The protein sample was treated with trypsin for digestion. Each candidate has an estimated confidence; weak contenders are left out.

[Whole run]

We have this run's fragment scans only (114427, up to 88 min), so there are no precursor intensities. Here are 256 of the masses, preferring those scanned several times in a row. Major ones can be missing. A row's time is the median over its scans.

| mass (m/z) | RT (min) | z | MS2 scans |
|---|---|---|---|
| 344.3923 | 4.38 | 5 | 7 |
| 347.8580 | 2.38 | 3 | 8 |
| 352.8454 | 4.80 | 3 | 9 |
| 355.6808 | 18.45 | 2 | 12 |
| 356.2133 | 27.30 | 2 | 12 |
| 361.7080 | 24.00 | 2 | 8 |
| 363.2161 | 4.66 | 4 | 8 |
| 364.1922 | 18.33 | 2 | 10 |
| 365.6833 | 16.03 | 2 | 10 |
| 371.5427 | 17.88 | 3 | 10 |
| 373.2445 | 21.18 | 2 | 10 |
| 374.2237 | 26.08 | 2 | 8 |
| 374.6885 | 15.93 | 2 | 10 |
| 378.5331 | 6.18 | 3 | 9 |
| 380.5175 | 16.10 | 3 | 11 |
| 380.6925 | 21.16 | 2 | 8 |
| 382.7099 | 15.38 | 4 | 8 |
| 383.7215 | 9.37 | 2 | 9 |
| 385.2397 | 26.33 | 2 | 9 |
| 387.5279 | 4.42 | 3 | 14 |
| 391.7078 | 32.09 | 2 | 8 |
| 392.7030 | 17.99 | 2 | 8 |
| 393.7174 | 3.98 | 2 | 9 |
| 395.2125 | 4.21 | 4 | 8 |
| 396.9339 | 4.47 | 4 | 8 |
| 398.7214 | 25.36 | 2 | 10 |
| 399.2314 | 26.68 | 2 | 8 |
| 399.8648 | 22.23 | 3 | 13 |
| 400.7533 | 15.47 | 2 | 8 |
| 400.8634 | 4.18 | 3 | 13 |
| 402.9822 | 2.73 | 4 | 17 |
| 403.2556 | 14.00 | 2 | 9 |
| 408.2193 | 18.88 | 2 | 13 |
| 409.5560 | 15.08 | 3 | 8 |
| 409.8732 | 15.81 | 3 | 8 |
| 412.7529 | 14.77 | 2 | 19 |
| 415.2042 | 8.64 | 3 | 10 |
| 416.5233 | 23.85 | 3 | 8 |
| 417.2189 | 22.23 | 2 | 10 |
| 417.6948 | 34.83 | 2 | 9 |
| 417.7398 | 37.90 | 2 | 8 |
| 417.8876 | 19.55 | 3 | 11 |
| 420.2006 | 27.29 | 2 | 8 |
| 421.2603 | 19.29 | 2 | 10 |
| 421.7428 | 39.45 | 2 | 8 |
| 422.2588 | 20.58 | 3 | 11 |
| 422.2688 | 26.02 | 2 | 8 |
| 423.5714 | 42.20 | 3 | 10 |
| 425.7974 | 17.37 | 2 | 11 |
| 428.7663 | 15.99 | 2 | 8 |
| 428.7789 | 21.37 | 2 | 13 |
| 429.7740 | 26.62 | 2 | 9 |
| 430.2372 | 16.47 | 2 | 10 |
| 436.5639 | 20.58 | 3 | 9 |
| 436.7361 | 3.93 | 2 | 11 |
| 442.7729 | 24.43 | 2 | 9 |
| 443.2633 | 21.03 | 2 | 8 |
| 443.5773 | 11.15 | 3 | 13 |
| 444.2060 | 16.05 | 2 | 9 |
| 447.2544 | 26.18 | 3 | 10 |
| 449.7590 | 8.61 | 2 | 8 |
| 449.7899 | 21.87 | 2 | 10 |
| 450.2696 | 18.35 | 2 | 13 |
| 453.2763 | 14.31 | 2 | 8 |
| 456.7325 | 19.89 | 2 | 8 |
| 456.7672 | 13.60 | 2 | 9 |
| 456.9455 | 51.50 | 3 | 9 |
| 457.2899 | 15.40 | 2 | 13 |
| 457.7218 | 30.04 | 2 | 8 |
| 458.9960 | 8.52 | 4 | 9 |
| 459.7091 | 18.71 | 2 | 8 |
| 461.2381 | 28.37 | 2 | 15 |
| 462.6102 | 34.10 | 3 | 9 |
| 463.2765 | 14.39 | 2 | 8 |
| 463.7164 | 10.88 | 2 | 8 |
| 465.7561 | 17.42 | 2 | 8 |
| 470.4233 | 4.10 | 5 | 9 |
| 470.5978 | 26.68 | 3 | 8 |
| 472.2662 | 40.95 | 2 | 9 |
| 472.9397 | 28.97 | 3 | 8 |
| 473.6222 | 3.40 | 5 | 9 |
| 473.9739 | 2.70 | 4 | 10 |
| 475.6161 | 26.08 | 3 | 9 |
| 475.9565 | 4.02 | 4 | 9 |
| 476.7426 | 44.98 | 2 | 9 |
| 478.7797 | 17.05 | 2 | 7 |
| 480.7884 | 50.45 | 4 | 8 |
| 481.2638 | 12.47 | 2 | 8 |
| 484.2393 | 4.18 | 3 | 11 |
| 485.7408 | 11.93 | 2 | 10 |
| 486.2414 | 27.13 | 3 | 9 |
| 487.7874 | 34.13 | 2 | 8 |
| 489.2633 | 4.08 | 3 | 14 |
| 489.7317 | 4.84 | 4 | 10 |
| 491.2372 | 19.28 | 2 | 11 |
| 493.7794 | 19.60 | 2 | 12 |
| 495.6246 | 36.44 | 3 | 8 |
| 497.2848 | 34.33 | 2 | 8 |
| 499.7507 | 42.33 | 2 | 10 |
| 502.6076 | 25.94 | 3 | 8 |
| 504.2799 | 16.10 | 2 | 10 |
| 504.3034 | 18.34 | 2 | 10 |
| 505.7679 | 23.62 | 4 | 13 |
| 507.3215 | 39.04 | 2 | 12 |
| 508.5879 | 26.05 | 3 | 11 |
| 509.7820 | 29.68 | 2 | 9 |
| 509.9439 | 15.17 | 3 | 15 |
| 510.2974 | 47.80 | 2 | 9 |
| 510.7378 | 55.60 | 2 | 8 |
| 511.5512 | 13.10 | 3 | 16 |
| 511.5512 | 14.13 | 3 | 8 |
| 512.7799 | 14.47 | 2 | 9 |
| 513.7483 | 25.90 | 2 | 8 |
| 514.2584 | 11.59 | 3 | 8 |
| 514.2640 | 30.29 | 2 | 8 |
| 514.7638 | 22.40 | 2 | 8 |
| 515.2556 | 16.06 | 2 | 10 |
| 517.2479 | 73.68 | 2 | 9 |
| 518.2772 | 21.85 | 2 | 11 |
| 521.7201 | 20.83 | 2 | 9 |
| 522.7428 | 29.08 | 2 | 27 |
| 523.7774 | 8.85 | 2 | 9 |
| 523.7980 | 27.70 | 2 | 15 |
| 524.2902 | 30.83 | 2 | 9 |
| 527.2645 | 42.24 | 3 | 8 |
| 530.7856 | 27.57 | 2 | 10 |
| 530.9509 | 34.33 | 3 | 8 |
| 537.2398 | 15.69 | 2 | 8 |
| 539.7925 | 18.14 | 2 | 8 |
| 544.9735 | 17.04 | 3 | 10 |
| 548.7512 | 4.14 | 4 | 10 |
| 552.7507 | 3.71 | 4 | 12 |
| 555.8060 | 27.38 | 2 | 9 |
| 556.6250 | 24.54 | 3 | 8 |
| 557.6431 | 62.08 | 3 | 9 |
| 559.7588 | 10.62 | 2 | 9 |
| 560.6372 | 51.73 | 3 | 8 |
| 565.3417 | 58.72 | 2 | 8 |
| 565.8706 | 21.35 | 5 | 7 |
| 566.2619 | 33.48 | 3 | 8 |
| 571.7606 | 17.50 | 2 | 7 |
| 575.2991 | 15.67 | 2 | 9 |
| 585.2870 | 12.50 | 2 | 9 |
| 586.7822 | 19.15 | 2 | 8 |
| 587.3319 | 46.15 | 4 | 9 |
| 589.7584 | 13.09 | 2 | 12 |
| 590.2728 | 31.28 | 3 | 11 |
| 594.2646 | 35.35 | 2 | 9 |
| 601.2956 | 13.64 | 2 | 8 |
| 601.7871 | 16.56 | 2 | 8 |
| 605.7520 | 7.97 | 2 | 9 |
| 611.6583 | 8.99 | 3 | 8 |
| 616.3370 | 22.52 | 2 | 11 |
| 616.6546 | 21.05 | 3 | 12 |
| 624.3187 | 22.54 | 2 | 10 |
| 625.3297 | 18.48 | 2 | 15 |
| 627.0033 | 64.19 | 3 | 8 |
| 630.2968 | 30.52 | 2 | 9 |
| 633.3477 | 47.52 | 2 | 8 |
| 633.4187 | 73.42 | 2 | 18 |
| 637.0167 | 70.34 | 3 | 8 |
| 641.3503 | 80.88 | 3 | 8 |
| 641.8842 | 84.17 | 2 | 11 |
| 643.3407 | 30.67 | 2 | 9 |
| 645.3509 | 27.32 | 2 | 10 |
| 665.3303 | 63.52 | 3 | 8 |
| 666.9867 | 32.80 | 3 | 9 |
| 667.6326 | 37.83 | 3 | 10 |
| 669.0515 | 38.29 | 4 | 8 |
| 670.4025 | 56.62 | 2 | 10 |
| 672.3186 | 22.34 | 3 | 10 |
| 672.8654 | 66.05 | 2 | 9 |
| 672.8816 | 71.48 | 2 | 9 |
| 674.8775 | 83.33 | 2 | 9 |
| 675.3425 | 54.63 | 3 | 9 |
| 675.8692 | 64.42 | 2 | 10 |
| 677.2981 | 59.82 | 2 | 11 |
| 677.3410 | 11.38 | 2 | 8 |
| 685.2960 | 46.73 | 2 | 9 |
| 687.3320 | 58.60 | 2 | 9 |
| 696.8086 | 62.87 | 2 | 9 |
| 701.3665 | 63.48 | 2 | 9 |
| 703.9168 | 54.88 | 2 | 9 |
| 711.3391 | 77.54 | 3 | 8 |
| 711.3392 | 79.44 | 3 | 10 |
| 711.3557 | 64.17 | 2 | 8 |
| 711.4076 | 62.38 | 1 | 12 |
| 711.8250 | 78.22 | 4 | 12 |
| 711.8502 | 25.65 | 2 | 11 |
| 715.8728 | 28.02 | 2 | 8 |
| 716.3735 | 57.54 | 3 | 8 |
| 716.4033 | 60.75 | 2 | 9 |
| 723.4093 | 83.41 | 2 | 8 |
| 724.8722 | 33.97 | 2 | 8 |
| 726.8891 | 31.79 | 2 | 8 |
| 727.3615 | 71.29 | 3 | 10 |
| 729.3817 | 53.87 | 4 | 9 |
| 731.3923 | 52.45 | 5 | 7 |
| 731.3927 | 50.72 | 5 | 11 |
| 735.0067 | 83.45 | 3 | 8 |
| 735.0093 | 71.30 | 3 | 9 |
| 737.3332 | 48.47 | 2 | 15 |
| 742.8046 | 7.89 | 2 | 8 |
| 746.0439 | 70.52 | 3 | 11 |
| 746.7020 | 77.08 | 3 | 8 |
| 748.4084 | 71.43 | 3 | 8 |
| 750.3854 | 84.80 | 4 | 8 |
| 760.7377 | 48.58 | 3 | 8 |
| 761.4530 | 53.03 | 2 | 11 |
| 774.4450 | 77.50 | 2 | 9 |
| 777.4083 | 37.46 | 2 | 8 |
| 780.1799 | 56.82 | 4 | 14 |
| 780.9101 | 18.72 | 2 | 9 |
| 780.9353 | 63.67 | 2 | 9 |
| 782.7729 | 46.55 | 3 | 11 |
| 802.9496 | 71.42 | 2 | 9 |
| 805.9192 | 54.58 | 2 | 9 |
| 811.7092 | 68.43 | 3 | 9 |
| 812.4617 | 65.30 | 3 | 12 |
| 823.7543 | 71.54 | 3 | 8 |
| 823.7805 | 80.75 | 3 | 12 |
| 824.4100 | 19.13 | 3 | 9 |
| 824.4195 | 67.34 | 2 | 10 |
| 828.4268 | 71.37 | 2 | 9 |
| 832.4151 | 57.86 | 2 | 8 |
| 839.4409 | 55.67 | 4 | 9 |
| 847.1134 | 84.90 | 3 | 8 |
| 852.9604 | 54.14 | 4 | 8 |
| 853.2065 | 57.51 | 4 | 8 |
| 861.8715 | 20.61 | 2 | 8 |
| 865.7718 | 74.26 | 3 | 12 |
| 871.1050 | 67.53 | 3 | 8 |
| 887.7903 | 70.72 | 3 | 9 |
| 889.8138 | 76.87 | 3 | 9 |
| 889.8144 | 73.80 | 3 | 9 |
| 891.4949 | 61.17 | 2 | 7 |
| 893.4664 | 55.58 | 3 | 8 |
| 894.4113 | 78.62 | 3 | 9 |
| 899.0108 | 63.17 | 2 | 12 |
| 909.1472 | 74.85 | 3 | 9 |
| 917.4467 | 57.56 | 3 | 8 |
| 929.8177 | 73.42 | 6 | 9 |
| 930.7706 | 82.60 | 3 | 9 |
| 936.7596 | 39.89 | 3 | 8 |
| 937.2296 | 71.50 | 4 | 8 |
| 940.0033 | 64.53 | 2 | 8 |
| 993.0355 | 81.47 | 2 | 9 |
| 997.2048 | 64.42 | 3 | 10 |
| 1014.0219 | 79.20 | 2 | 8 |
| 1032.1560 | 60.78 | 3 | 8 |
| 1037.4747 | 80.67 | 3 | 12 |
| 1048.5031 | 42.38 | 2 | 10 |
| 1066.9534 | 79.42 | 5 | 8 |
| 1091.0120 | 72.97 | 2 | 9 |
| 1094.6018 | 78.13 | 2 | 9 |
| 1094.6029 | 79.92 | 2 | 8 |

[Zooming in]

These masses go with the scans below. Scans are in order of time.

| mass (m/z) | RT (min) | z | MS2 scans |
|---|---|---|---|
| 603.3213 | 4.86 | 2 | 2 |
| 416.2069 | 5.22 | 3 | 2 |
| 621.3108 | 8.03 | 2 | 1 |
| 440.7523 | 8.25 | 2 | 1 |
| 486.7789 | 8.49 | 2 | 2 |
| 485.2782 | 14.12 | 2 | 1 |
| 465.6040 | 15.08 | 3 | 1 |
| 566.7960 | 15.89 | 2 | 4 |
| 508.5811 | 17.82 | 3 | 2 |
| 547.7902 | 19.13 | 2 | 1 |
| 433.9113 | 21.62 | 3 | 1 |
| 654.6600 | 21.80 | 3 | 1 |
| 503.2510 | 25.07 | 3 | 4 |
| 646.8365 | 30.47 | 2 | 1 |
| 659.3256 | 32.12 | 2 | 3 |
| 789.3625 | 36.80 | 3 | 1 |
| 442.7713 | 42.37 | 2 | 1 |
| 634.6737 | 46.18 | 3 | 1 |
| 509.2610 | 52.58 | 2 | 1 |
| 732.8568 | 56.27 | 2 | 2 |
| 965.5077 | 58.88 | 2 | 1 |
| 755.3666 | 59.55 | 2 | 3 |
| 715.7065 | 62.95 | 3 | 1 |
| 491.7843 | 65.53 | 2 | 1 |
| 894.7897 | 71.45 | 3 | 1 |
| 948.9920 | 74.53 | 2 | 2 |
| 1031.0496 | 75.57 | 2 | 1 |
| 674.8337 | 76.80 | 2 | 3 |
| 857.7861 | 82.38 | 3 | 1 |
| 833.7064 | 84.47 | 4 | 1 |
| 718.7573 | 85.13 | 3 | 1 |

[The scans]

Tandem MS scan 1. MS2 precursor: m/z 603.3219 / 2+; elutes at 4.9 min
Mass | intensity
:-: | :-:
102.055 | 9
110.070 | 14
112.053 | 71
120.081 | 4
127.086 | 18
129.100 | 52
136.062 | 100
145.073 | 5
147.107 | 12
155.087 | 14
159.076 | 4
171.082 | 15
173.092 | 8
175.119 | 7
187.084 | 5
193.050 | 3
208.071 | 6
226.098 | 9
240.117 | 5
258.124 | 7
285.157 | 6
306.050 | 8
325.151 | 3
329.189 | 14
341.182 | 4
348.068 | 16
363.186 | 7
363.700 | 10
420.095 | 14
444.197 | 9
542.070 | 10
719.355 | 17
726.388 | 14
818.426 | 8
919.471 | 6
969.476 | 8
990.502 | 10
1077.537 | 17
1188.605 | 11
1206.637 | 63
Possible identities:
1) KSATVGAEVSEK (confidence 90%)
Peaks accounted for: 363.186 = y3; 719.355 = y7; 818.426 = y8; 919.471 = y9; 990.502 = y10; 1077.537 = y11; 102.055 = imm. E

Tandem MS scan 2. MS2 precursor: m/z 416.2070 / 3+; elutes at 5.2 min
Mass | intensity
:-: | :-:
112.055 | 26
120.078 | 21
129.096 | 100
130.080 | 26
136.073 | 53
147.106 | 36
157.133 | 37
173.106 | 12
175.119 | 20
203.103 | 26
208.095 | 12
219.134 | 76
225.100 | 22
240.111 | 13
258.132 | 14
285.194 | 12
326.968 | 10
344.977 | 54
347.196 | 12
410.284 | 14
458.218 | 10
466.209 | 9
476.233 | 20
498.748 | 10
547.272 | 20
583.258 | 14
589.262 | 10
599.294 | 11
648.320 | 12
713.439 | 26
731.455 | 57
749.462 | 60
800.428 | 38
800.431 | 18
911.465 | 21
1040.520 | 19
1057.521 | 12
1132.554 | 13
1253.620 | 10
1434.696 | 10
Possible identities:
1) YGHVAATAEAEK (confidence 85%)
2) something unlisted (confidence 15%)
Peaks accounted for: 347.196 = y3; 476.233 = y4; 547.272 = y5; 648.320 = y6; 599.294 = b6; 136.073 = imm. Y

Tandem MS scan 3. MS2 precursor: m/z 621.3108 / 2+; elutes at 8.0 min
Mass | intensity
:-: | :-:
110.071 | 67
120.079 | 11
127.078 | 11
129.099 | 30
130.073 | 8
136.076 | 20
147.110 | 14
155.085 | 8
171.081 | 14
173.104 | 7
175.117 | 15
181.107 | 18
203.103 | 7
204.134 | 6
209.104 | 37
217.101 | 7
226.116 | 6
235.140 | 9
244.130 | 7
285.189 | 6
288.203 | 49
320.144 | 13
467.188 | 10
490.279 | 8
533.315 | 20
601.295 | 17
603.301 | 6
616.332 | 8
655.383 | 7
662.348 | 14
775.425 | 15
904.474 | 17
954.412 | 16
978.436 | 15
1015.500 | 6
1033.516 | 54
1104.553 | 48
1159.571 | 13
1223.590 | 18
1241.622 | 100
Possible identities:
1) HAEEISTADLR (confidence 99%)
Peaks accounted for: 175.117 = y1; 288.203 = y2; 662.348 = y6; 775.425 = y7; 904.474 = y8; 1033.516 = y9; 1104.553 = y10; 209.104 = b2; 467.188 = b4; 954.412 = b9; 1015.500 = y9-H2O; 181.107 = a2; 110.071 = imm. H

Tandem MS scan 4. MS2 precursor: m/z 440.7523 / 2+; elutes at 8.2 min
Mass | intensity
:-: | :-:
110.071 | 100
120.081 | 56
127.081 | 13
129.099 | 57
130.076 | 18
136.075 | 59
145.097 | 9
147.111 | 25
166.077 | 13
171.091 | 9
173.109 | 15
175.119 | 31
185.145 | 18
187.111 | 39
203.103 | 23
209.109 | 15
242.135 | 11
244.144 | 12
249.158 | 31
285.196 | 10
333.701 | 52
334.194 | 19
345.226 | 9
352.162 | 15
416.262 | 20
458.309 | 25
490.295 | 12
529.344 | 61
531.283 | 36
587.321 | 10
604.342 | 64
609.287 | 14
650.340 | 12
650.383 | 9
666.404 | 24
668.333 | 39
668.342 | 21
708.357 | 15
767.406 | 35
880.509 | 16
Possible identities:
1) DVHAIGIR (confidence 99%)
Peaks accounted for: 175.119 = y1; 345.226 = y3; 458.309 = y4; 529.344 = y5; 666.404 = y6; 352.162 = b3; 110.071 = imm. H

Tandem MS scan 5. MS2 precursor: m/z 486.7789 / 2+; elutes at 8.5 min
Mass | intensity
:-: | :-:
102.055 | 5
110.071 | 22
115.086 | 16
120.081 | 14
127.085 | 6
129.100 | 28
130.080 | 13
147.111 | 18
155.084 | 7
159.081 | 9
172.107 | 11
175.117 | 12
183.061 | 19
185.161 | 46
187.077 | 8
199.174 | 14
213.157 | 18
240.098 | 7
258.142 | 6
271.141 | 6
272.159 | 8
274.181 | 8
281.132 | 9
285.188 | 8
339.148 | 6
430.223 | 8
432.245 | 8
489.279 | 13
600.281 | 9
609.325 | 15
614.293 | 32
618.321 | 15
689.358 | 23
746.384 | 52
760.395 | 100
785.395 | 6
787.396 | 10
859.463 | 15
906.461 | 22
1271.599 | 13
Possible identities:
1) LVAAESLNR (confidence 99%)
Peaks accounted for: 175.117 = y1; 489.279 = y4; 618.321 = y5; 689.358 = y6; 760.395 = y7; 859.463 = y8; 102.055 = imm. E

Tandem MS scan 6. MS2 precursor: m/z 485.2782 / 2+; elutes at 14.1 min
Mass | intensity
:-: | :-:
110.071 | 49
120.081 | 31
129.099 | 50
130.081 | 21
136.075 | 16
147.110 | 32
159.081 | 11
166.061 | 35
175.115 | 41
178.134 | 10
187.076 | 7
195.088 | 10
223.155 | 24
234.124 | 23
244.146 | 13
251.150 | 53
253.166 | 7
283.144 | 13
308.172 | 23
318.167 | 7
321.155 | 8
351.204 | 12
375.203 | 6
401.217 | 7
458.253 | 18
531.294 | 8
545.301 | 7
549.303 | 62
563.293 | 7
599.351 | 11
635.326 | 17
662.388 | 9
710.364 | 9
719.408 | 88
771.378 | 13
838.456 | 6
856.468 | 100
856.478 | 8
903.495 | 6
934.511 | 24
Possible identities:
1) LHGLPTGFK (confidence 99%)
Peaks accounted for: 147.110 = y1; 351.204 = y3; 549.303 = y5; 662.388 = y6; 719.408 = y7; 856.468 = y8; 251.150 = b2; 308.172 = b3; 531.294 = y5-H2O; 838.456 = y8-H2O; 223.155 = a2; 195.088 = HG internal; 110.071 = imm. H; 120.081 = imm. F

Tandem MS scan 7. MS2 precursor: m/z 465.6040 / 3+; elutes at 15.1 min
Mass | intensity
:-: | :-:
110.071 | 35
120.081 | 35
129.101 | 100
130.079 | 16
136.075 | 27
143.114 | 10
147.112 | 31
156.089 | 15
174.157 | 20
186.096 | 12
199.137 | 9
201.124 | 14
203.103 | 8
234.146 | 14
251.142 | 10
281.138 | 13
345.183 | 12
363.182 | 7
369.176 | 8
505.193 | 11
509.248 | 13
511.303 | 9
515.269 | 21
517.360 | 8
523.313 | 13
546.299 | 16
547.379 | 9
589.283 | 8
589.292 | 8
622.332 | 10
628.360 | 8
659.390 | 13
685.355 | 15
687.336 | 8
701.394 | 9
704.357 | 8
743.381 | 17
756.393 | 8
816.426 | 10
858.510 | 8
Possible identities:
1) KDQHLIINISGR isolated at M+1 (confidence 85%)
2) something unlisted (confidence 15%)
Peaks accounted for: 546.299 = y5; 659.390 = y6; 509.248 = b4; 622.332 = b5; 110.071 = imm. H

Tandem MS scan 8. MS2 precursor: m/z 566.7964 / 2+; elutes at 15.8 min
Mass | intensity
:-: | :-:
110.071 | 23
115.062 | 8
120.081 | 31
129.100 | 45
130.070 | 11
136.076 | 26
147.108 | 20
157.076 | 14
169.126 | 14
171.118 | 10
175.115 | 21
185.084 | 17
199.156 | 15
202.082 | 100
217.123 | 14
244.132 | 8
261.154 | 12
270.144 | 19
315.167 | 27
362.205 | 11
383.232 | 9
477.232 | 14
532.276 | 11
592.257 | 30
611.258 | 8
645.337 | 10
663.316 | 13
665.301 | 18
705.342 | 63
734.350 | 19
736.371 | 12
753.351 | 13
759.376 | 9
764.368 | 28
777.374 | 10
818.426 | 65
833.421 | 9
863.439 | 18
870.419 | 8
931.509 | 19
Possible identities:
1) SNILIDDTNK (confidence 99%)
Peaks accounted for: 261.154 = y2; 362.205 = y3; 477.232 = y4; 592.257 = y5; 705.342 = y6; 818.426 = y7; 931.509 = y8; 202.082 = b2; 315.167 = b3; 244.132 = y2-NH3

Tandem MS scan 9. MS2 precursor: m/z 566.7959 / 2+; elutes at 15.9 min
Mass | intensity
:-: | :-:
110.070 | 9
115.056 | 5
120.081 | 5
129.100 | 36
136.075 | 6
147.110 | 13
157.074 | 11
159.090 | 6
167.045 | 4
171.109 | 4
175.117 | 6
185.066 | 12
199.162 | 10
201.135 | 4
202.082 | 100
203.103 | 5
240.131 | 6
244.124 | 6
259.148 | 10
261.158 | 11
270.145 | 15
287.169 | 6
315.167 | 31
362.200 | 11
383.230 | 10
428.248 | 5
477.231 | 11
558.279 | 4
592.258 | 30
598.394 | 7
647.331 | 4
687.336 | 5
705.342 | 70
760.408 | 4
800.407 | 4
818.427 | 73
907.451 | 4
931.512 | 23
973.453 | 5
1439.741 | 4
Same precursor as scan 8 and at about the same time. Shared peaks include that scan's b3, y2, y3, y4, y5, y6, y7 and y8.
Possible identities:
1) SNILIDDTNK (confidence 99%)
Peaks accounted for: 261.158 = y2; 362.200 = y3; 477.231 = y4; 592.258 = y5; 705.342 = y6; 818.427 = y7; 931.512 = y8; 202.082 = b2; 315.167 = b3; 428.248 = b4; 687.336 = y6-H2O; 287.169 = a3; 558.279 = precursor-NH3++

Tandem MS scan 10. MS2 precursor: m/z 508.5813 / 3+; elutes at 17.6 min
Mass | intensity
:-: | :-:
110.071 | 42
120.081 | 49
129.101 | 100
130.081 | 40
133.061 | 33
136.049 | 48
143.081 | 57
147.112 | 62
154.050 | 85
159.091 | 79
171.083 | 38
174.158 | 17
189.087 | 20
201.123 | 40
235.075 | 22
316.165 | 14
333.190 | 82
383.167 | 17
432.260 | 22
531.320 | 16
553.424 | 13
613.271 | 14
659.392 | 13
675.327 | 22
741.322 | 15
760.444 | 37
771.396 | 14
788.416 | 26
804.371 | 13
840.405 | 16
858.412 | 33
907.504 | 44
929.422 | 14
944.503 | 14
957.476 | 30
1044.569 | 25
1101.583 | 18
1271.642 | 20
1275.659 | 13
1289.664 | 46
Possible identities:
1) SM[+15.9949]STGHFTQVVWK (confidence 99%)
Peaks accounted for: 147.112 = y1; 333.190 = y2; 432.260 = y3; 531.320 = y4; 659.392 = y5; 760.444 = y6; 907.504 = y7; 1044.569 = y8; 1101.583 = y9; 1289.664 = y11; 235.075 = b2; 129.101 = y1-H2O; 316.165 = y2-NH3; 1271.642 = y11-H2O; 189.087 = ST internal; 383.167 = STGH internal; 110.071 = imm. H; 120.081 = imm. F; 159.091 = imm. W

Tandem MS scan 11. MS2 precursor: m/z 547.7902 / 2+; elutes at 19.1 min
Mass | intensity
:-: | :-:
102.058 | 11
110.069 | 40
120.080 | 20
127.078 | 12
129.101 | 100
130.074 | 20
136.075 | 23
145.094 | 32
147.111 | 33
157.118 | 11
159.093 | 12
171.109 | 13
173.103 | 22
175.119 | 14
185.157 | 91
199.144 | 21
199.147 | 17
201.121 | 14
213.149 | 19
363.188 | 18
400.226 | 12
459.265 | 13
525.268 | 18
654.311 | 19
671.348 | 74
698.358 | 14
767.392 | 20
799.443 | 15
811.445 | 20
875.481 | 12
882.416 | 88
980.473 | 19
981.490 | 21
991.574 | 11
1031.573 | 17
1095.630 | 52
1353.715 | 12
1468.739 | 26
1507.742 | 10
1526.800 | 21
Possible identities:
1) LVDLETNYK (confidence 99%)
Peaks accounted for: 147.111 = y1; 525.268 = y4; 654.311 = y5; 767.392 = y6; 882.416 = y7; 981.490 = y8; 129.101 = y1-H2O; 136.075 = imm. Y

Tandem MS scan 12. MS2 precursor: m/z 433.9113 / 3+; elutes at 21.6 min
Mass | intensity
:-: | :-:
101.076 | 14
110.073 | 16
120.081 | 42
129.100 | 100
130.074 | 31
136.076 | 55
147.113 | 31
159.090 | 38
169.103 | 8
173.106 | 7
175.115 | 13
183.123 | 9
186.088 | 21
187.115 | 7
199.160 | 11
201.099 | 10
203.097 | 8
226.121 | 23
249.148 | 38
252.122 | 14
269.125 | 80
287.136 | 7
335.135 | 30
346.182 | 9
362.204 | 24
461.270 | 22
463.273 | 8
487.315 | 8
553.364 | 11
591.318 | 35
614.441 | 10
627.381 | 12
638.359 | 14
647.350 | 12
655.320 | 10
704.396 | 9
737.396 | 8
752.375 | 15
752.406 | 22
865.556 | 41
Possible identities:
1) LKPQWWVSQK (confidence 80%)
2) something unlisted (confidence 20%)
Peaks accounted for: 147.113 = y1; 362.204 = y3; 461.270 = y4; 647.350 = y5; 159.090 = imm. W

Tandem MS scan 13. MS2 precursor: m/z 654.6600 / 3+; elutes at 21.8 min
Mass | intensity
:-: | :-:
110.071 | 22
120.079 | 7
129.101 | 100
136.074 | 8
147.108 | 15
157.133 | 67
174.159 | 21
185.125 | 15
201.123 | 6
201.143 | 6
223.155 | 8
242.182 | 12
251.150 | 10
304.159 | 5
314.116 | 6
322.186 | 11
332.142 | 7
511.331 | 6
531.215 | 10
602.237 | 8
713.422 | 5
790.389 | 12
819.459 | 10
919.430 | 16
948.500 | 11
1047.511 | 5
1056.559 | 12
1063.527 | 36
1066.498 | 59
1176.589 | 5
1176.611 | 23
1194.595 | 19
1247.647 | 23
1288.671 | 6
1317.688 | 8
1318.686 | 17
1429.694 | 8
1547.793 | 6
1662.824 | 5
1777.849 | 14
Possible identities:
1) AIDDTQAAIDESTNELKK (confidence 99%)
Peaks accounted for: 819.459 = y7; 948.500 = y8; 1063.527 = y9; 1176.611 = y10; 1247.647 = y11; 1318.686 = y12; 1547.793 = y14; 1662.824 = y15; 1777.849 = y16; 129.101 = y1-H2O; 157.133 = a2

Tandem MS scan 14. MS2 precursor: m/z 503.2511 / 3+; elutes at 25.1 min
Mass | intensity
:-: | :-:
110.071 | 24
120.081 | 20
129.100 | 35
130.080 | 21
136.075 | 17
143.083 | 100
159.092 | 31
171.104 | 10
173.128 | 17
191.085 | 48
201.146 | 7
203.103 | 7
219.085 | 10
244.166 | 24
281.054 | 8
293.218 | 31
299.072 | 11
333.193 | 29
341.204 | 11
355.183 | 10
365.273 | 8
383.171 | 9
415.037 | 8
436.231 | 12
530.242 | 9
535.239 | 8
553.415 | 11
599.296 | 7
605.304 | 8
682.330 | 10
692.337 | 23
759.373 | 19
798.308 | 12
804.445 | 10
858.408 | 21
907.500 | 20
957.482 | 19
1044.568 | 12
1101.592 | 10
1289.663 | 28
Relative to scan 10, the neutral mass is about 15.99 Da lighter. The peaks in common include scan 10's y2, y7, y8, y9 and y11.
Possible identities:
1) SMSTGHFTQVVWK (confidence 75%)
2) something unlisted (confidence 25%)
Peaks accounted for: 333.193 = y2; 907.500 = y7; 1044.568 = y8; 1101.592 = y9; 1289.663 = y11; 530.242 = b10-NH3++; 191.085 = a2; 383.171 = STGH internal; 110.071 = imm. H; 120.081 = imm. F; 159.092 = imm. W

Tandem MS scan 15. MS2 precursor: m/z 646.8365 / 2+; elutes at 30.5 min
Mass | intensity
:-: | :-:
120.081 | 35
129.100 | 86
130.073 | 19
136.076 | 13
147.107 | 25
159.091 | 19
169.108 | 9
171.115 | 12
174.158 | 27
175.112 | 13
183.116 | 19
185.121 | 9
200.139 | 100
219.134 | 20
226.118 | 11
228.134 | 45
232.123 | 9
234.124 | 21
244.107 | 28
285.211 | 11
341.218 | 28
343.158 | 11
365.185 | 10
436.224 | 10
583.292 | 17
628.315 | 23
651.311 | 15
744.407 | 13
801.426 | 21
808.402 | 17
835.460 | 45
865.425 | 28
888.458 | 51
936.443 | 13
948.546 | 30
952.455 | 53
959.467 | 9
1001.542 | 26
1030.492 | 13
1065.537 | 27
Possible identities:
1) NLLSGPQFAAM[+15.9949]K (confidence 99%)
Peaks accounted for: 365.185 = y3; 436.224 = y4; 583.292 = y5; 808.402 = y7; 865.425 = y8; 952.455 = y9; 1065.537 = y10; 228.134 = b2; 341.218 = b3; 744.407 = y7-CH4SO; 801.426 = y8-CH4SO; 888.458 = y9-CH4SO; 1001.542 = y10-CH4SO; 200.139 = a2; 120.081 = imm. F

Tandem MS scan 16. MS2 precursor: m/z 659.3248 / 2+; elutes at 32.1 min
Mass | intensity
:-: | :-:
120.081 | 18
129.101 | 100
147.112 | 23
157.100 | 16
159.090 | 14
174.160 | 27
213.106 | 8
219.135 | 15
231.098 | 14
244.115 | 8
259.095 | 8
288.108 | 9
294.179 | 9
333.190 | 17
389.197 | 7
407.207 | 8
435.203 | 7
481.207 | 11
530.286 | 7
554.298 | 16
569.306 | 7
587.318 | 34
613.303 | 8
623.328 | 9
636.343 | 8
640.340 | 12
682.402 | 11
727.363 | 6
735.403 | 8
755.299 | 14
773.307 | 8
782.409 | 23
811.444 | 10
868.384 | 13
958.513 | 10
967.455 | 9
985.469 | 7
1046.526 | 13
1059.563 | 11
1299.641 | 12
Possible identities:
1) EETFEHIVWK (confidence 99%)
Peaks accounted for: 147.112 = y1; 333.190 = y2; 682.402 = y5; 811.444 = y6; 958.513 = y7; 1059.563 = y8; 530.286 = y8++; 259.095 = b2; 773.307 = b6; 985.469 = b8; 129.101 = y1-H2O; 755.299 = b6-H2O; 868.384 = b7-H2O; 967.455 = b8-H2O; 231.098 = a2; 120.081 = imm. F; 159.090 = imm. W

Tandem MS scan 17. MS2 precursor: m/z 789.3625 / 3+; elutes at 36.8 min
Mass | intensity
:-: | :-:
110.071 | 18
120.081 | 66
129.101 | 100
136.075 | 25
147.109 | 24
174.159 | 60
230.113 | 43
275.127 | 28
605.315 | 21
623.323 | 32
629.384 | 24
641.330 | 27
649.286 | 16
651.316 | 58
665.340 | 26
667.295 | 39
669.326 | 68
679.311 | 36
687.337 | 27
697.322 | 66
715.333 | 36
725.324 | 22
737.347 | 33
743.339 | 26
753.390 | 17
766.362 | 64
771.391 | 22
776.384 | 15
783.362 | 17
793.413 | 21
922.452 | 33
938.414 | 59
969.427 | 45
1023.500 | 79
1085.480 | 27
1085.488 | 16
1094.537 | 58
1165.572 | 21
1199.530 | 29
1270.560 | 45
Possible identities:
1) DDVRAPEGELGDNMQAAFDEGK isolated at M+2 (confidence 55%)
2) something unlisted (confidence 45%)
Peaks accounted for: 737.347 = y7; 783.362 = b7; 969.427 = b9; 129.101 = y1-H2O; 649.286 = y6-NH3; 120.081 = imm. F

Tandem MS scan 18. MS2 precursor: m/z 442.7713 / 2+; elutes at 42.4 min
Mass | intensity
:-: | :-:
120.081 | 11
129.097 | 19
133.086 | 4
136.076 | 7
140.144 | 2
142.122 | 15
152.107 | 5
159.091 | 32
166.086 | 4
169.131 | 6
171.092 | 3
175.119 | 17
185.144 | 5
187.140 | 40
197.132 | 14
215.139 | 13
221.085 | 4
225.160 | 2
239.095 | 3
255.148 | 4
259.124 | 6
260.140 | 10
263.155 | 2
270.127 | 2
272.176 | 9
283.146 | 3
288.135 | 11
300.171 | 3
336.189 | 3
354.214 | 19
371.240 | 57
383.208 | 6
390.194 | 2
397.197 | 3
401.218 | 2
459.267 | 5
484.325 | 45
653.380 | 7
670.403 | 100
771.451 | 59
Possible identities:
1) ITWLPVR (confidence 99%)
Peaks accounted for: 175.119 = y1; 371.240 = y3; 484.325 = y4; 670.403 = y5; 771.451 = y6; 215.139 = b2; 401.218 = b3; 354.214 = y3-NH3; 653.380 = y5-NH3; 383.208 = b3-H2O; 260.140 = TW-CO internal; 272.176 = WL-CO internal; 288.135 = TW internal; 300.171 = WL internal; 159.091 = imm. W

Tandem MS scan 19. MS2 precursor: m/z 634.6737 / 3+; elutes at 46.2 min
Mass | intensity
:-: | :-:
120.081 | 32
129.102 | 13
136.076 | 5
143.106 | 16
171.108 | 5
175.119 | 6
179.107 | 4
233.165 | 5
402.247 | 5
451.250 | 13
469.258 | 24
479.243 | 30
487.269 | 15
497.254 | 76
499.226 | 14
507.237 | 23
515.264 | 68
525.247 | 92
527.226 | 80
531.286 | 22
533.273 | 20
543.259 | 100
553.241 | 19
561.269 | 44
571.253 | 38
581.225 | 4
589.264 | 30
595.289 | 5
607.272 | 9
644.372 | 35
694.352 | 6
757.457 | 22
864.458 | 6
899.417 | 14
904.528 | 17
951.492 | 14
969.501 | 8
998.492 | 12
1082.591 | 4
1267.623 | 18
Possible identities:
1) AVNNAKDGEVFLLENLR (confidence 90%)
Peaks accounted for: 175.119 = y1; 402.247 = y3; 531.286 = y4; 644.372 = y5; 757.457 = y6; 904.528 = y7; 899.417 = b9; 998.492 = b10; 864.458 = b16++; 120.081 = imm. F

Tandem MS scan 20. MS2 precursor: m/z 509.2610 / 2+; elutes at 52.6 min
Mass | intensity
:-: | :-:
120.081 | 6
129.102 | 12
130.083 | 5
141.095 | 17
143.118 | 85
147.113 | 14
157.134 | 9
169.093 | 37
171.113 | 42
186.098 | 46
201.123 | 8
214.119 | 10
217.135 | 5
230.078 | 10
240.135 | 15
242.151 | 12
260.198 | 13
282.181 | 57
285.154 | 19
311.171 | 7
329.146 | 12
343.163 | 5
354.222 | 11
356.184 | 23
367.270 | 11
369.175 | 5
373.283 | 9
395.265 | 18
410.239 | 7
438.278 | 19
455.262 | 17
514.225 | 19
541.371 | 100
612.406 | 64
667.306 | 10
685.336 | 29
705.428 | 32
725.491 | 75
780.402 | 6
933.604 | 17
Possible identities: no confident match
A peptide near this m/z would explain some peaks: AVANVNDIIAPALIK [z=3] - 147.113 = y1; 171.113 = b2; 242.151 = b3; 260.198 = y2; 373.283 = y3; 455.262 = b5; 541.371 = y5; 612.406 = y6; 725.491 = y7

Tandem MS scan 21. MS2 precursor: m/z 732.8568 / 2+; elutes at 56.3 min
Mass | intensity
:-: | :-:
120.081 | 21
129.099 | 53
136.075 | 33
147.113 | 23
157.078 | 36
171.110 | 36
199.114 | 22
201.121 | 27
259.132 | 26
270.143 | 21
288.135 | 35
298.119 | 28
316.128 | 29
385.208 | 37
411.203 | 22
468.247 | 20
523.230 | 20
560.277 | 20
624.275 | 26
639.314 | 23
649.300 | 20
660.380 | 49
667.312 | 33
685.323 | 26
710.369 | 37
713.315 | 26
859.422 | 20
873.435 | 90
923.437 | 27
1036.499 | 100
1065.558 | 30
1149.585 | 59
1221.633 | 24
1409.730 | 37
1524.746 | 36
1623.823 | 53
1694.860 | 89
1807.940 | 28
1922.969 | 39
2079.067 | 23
Possible identities:
1) EWLYYELTGYK (confidence 99%)
Peaks accounted for: 147.113 = y1; 468.247 = y4; 710.369 = y6; 873.435 = y7; 1036.499 = y8; 1149.585 = y9; 316.128 = b2; 298.119 = b2-H2O; 411.203 = b3-H2O; 288.135 = a2; 136.075 = imm. Y

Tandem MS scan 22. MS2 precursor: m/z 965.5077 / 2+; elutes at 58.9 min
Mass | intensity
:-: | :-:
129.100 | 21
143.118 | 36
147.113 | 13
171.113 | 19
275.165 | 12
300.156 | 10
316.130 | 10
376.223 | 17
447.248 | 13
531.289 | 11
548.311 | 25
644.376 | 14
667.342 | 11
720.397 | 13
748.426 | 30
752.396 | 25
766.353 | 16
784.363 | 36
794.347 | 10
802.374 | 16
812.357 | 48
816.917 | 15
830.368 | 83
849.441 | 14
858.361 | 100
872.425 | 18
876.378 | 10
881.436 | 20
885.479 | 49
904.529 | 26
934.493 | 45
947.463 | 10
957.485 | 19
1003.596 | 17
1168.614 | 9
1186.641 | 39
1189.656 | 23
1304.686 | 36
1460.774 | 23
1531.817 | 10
Relative to scan 19, the neutral mass is about 28.00 Da heavier. The peaks in common include that scan's y4, y5 and y7.
Possible identities:
1) AVNNAK[+27.9949]DGEVFLLENLR (confidence 90%)
Peaks accounted for: 531.289 = y4; 644.376 = y5; 904.529 = y7; 1003.596 = y8; 1189.656 = y10; 1304.686 = y11; 1460.774 = y12; 1531.817 = y13; 171.113 = b2; 143.118 = a2

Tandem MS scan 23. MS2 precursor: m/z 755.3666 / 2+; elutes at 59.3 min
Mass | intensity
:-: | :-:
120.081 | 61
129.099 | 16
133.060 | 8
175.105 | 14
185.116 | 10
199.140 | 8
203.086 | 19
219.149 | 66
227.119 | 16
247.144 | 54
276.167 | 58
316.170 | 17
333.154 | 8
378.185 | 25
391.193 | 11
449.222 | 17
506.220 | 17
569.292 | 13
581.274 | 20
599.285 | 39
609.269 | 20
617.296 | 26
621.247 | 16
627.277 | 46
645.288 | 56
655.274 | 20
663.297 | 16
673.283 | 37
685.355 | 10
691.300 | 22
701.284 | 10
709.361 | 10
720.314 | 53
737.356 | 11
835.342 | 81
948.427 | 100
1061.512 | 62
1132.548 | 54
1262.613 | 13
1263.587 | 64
Possible identities:
1) FVMALLDVDDDTR (confidence 99%)
Peaks accounted for: 276.167 = y2; 391.193 = y3; 506.220 = y4; 621.247 = y5; 720.314 = y6; 835.342 = y7; 948.427 = y8; 1061.512 = y9; 1132.548 = y10; 1263.587 = y11; 247.144 = b2; 378.185 = b3; 449.222 = b4; 219.149 = a2; 203.086 = MA internal; 316.170 = MAL internal; 120.081 = imm. F

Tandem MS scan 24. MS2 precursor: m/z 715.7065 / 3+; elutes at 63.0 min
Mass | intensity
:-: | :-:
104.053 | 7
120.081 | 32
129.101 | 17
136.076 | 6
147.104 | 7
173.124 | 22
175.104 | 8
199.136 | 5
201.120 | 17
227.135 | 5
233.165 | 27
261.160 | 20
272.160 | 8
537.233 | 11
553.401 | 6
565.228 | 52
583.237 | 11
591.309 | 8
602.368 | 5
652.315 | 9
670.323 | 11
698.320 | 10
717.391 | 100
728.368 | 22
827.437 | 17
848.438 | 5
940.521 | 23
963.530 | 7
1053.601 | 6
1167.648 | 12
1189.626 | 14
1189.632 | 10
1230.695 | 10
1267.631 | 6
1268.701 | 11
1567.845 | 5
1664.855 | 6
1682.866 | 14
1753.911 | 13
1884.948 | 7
Possible identities:
1) FLMAN[+0.9840]GELTNILVHTDVTR (confidence 95%)
Peaks accounted for: 591.309 = y5; 728.368 = y6; 827.437 = y7; 940.521 = y8; 1053.601 = y9; 1167.648 = y10; 1268.701 = y11; 1567.845 = y14; 1682.866 = y15; 1753.911 = y16; 1884.948 = y17; 261.160 = b2; 1664.855 = y15-H2O; 233.165 = a2; 104.053 = imm. M; 120.081 = imm. F

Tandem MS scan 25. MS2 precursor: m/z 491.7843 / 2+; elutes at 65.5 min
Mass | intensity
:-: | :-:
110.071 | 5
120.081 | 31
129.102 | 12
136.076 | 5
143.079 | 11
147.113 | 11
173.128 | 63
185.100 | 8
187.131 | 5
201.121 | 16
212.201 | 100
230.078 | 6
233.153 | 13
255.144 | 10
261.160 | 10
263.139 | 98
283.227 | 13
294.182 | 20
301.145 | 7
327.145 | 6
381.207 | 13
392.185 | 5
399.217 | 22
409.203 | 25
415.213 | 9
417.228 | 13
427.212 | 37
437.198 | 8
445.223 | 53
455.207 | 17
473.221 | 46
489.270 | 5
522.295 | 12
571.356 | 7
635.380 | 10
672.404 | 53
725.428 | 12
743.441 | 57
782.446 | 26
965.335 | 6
Possible identities:
1) SLFLLDFK (confidence 99%)
Peaks accounted for: 147.113 = y1; 294.182 = y2; 409.203 = y3; 522.295 = y4; 635.380 = y5; 782.446 = y6; 201.121 = b2; 129.102 = y1-H2O; 392.185 = y3-NH3; 173.128 = a2; 489.270 = FLLD internal; 120.081 = imm. F

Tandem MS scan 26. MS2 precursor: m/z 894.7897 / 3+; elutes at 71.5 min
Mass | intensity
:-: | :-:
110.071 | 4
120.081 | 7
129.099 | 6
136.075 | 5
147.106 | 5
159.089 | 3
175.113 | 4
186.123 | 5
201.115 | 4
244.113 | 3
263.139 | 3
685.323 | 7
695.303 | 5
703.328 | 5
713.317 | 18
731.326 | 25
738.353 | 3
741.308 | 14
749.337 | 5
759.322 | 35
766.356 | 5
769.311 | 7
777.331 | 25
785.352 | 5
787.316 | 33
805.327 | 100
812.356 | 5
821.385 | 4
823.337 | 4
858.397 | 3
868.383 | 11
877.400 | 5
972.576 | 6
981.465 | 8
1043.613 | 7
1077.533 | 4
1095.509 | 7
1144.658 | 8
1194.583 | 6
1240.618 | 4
Possible identities:
1) DLSHSNDVLNVDTQTAELVNSLGLK (confidence 90%)
Peaks accounted for: 972.576 = y9; 1043.613 = y10; 1144.658 = y11; 769.311 = b7; 868.383 = b8; 981.465 = b9; 1095.509 = b10; 1194.583 = b11; 110.071 = imm. H

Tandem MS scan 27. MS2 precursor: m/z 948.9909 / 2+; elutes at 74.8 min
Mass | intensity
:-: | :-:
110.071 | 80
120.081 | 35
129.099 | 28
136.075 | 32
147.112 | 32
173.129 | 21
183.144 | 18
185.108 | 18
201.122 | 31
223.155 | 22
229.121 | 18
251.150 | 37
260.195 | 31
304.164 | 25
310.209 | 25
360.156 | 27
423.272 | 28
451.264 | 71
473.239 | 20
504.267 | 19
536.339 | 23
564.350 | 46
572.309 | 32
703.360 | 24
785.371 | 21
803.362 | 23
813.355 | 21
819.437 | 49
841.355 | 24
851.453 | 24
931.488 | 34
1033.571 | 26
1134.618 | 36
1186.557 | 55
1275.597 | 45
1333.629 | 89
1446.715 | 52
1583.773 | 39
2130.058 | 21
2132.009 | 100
Possible identities:
1) SLLHLFGYDFSIEDLK (confidence 99%)
Peaks accounted for: 147.112 = y1; 260.195 = y2; 504.267 = y4; 851.453 = y7; 1186.557 = y10; 1333.629 = y11; 1446.715 = y12; 1583.773 = y13; 201.122 = b2; 451.264 = b4; 564.350 = b5; 931.488 = b8; 173.129 = a2; 423.272 = a4; 223.155 = LH-CO internal; 251.150 = LH internal; 110.071 = imm. H; 120.081 = imm. F; 136.075 = imm. Y

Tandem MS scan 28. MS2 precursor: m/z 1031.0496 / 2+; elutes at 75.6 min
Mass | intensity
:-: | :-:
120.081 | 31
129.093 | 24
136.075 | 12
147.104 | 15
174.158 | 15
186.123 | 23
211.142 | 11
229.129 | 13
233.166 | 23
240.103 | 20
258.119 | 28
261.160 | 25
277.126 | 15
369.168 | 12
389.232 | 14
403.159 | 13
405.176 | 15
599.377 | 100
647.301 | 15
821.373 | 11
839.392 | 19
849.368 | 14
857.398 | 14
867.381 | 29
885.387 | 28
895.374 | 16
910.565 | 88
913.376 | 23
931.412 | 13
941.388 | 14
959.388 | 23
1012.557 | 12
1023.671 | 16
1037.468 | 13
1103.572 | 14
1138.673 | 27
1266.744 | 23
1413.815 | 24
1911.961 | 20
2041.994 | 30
Possible identities:
1) IFEQEFQDLPTLPLIEK isolated at M+1 (confidence 99%)
Peaks accounted for: 389.232 = y3; 599.377 = y5; 910.565 = y8; 1138.673 = y10; 1266.744 = y11; 1413.815 = y12; 261.160 = b2; 647.301 = b5; 1037.468 = b8; 233.166 = a2; 405.176 = FEQ internal; 120.081 = imm. F

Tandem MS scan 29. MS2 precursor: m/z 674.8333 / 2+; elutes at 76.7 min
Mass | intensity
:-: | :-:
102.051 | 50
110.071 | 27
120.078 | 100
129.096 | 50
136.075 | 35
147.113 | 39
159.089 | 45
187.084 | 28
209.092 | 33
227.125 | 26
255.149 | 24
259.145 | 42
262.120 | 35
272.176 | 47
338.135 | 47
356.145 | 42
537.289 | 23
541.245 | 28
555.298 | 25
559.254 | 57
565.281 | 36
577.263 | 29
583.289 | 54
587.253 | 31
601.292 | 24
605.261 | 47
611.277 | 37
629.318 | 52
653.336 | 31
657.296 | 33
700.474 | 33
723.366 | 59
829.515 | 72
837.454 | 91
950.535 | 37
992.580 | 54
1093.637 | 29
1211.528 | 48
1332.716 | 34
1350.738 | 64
Possible identities: no peptide assigned

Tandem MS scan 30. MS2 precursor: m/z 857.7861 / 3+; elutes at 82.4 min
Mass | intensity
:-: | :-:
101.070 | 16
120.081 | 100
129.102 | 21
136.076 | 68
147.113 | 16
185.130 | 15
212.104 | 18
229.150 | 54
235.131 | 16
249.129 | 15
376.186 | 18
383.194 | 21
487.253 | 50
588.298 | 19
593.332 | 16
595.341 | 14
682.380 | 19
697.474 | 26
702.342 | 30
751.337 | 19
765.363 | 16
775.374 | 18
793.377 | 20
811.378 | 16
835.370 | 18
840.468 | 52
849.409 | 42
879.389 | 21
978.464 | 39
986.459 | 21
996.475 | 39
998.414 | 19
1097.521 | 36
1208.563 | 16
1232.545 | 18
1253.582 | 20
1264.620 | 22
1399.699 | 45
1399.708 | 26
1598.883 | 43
Possible identities: no peptide assigned

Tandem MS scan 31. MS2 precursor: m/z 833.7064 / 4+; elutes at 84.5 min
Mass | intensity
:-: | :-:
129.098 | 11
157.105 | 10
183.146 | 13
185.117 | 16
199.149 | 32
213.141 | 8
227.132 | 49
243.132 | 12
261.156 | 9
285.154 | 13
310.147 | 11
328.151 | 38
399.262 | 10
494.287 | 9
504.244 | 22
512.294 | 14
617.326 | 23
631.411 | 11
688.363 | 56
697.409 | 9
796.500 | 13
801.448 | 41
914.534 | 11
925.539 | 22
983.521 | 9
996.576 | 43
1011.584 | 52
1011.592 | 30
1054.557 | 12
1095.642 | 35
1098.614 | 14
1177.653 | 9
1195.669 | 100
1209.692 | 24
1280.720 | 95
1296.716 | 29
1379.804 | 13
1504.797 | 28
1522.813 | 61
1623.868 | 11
Possible identities:
1) ILATLQGVEAVNAVLESTPETPSPLIAINENK (confidence 99%)
Peaks accounted for: 261.156 = y2; 504.244 = y4; 617.326 = y5; 688.363 = y6; 801.448 = y7; 914.534 = y8; 1011.584 = y9; 1098.614 = y10; 1195.669 = y11; 1296.716 = y12; 1522.813 = y14; 1623.868 = y15; 399.262 = b4; 796.500 = b8; 925.539 = b9; 996.576 = b10; 1095.642 = b11; 1209.692 = b12; 1280.720 = b13; 1379.804 = b14; 1177.653 = y11-H2O; 1504.797 = y14-H2O; 285.154 = QGV internal; 328.151 = TPE internal

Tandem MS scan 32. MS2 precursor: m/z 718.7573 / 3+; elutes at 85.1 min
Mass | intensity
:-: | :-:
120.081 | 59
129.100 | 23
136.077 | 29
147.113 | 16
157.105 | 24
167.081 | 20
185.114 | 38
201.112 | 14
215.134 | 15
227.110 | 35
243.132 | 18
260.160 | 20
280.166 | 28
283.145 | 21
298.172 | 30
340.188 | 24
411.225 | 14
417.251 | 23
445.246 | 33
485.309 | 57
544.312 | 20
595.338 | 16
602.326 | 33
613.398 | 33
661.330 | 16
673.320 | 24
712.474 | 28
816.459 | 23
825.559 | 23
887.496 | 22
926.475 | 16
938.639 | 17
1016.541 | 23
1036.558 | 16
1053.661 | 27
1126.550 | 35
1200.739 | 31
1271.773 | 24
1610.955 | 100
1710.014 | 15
Possible identities:
1) PSLFVPELAFDLLVKPQIK (confidence 75%)
2) PSLFVPELAFDILVKPQIK (confidence 20%)
Peaks accounted for, assuming the first: 147.113 = y1; 485.309 = y4; 613.398 = y5; 712.474 = y6; 825.559 = y7; 938.639 = y8; 1053.661 = y9; 1200.739 = y10; 1271.773 = y11; 1610.955 = y14; 1710.014 = y15; 298.172 = b3; 445.246 = b4; 544.312 = b5; 167.081 = b2-H2O; 280.166 = b3-H2O; 417.251 = a4; 243.132 = EL internal; 340.188 = PEL internal; 411.225 = PELA internal; 673.320 = PELAFD internal; 120.081 = imm. F

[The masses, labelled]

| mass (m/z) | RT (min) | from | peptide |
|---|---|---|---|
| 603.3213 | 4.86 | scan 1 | KSATVGAEVSEK |
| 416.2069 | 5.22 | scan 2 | YGHVAATAEAEK |
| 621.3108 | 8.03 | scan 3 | HAEEISTADLR |
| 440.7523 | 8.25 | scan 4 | DVHAIGIR |
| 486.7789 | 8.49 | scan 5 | LVAAESLNR |
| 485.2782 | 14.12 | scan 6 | LHGLPTGFK |
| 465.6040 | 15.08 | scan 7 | KDQHLIINISGR isolated at M+1 |
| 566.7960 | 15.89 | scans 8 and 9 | SNILIDDTNK |
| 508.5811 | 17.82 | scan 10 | SM[+15.9949]STGHFTQVVWK |
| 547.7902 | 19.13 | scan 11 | LVDLETNYK |
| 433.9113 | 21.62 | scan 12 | LKPQWWVSQK (uncertain) |
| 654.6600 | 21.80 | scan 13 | AIDDTQAAIDESTNELKK |
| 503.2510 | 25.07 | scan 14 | SMSTGHFTQVVWK (uncertain) |
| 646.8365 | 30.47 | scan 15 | NLLSGPQFAAM[+15.9949]K |
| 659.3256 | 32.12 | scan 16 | EETFEHIVWK |
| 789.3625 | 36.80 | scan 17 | DDVRAPEGELGDNMQAAFDEGK isolated at M+2 (uncertain) |
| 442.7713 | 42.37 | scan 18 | ITWLPVR |
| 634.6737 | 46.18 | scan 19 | AVNNAKDGEVFLLENLR |
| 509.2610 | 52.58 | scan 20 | unknown |
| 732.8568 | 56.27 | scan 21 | EWLYYELTGYK |
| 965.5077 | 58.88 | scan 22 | AVNNAK[+27.9949]DGEVFLLENLR |
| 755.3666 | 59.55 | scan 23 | FVMALLDVDDDTR |
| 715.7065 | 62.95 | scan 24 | FLMAN[+0.9840]GELTNILVHTDVTR |
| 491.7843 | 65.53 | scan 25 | SLFLLDFK |
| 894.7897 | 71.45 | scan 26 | DLSHSNDVLNVDTQTAELVNSLGLK |
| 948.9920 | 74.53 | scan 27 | SLLHLFGYDFSIEDLK |
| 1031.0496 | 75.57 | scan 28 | IFEQEFQDLPTLPLIEK isolated at M+1 |
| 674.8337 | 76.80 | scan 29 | unknown |
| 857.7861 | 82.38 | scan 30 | unknown |
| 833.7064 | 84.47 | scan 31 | ILATLQGVEAVNAVLESTPETPSPLIAINENK |
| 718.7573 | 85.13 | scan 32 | PSLFVPELAFDLLVKPQIK (I or L uncertain) |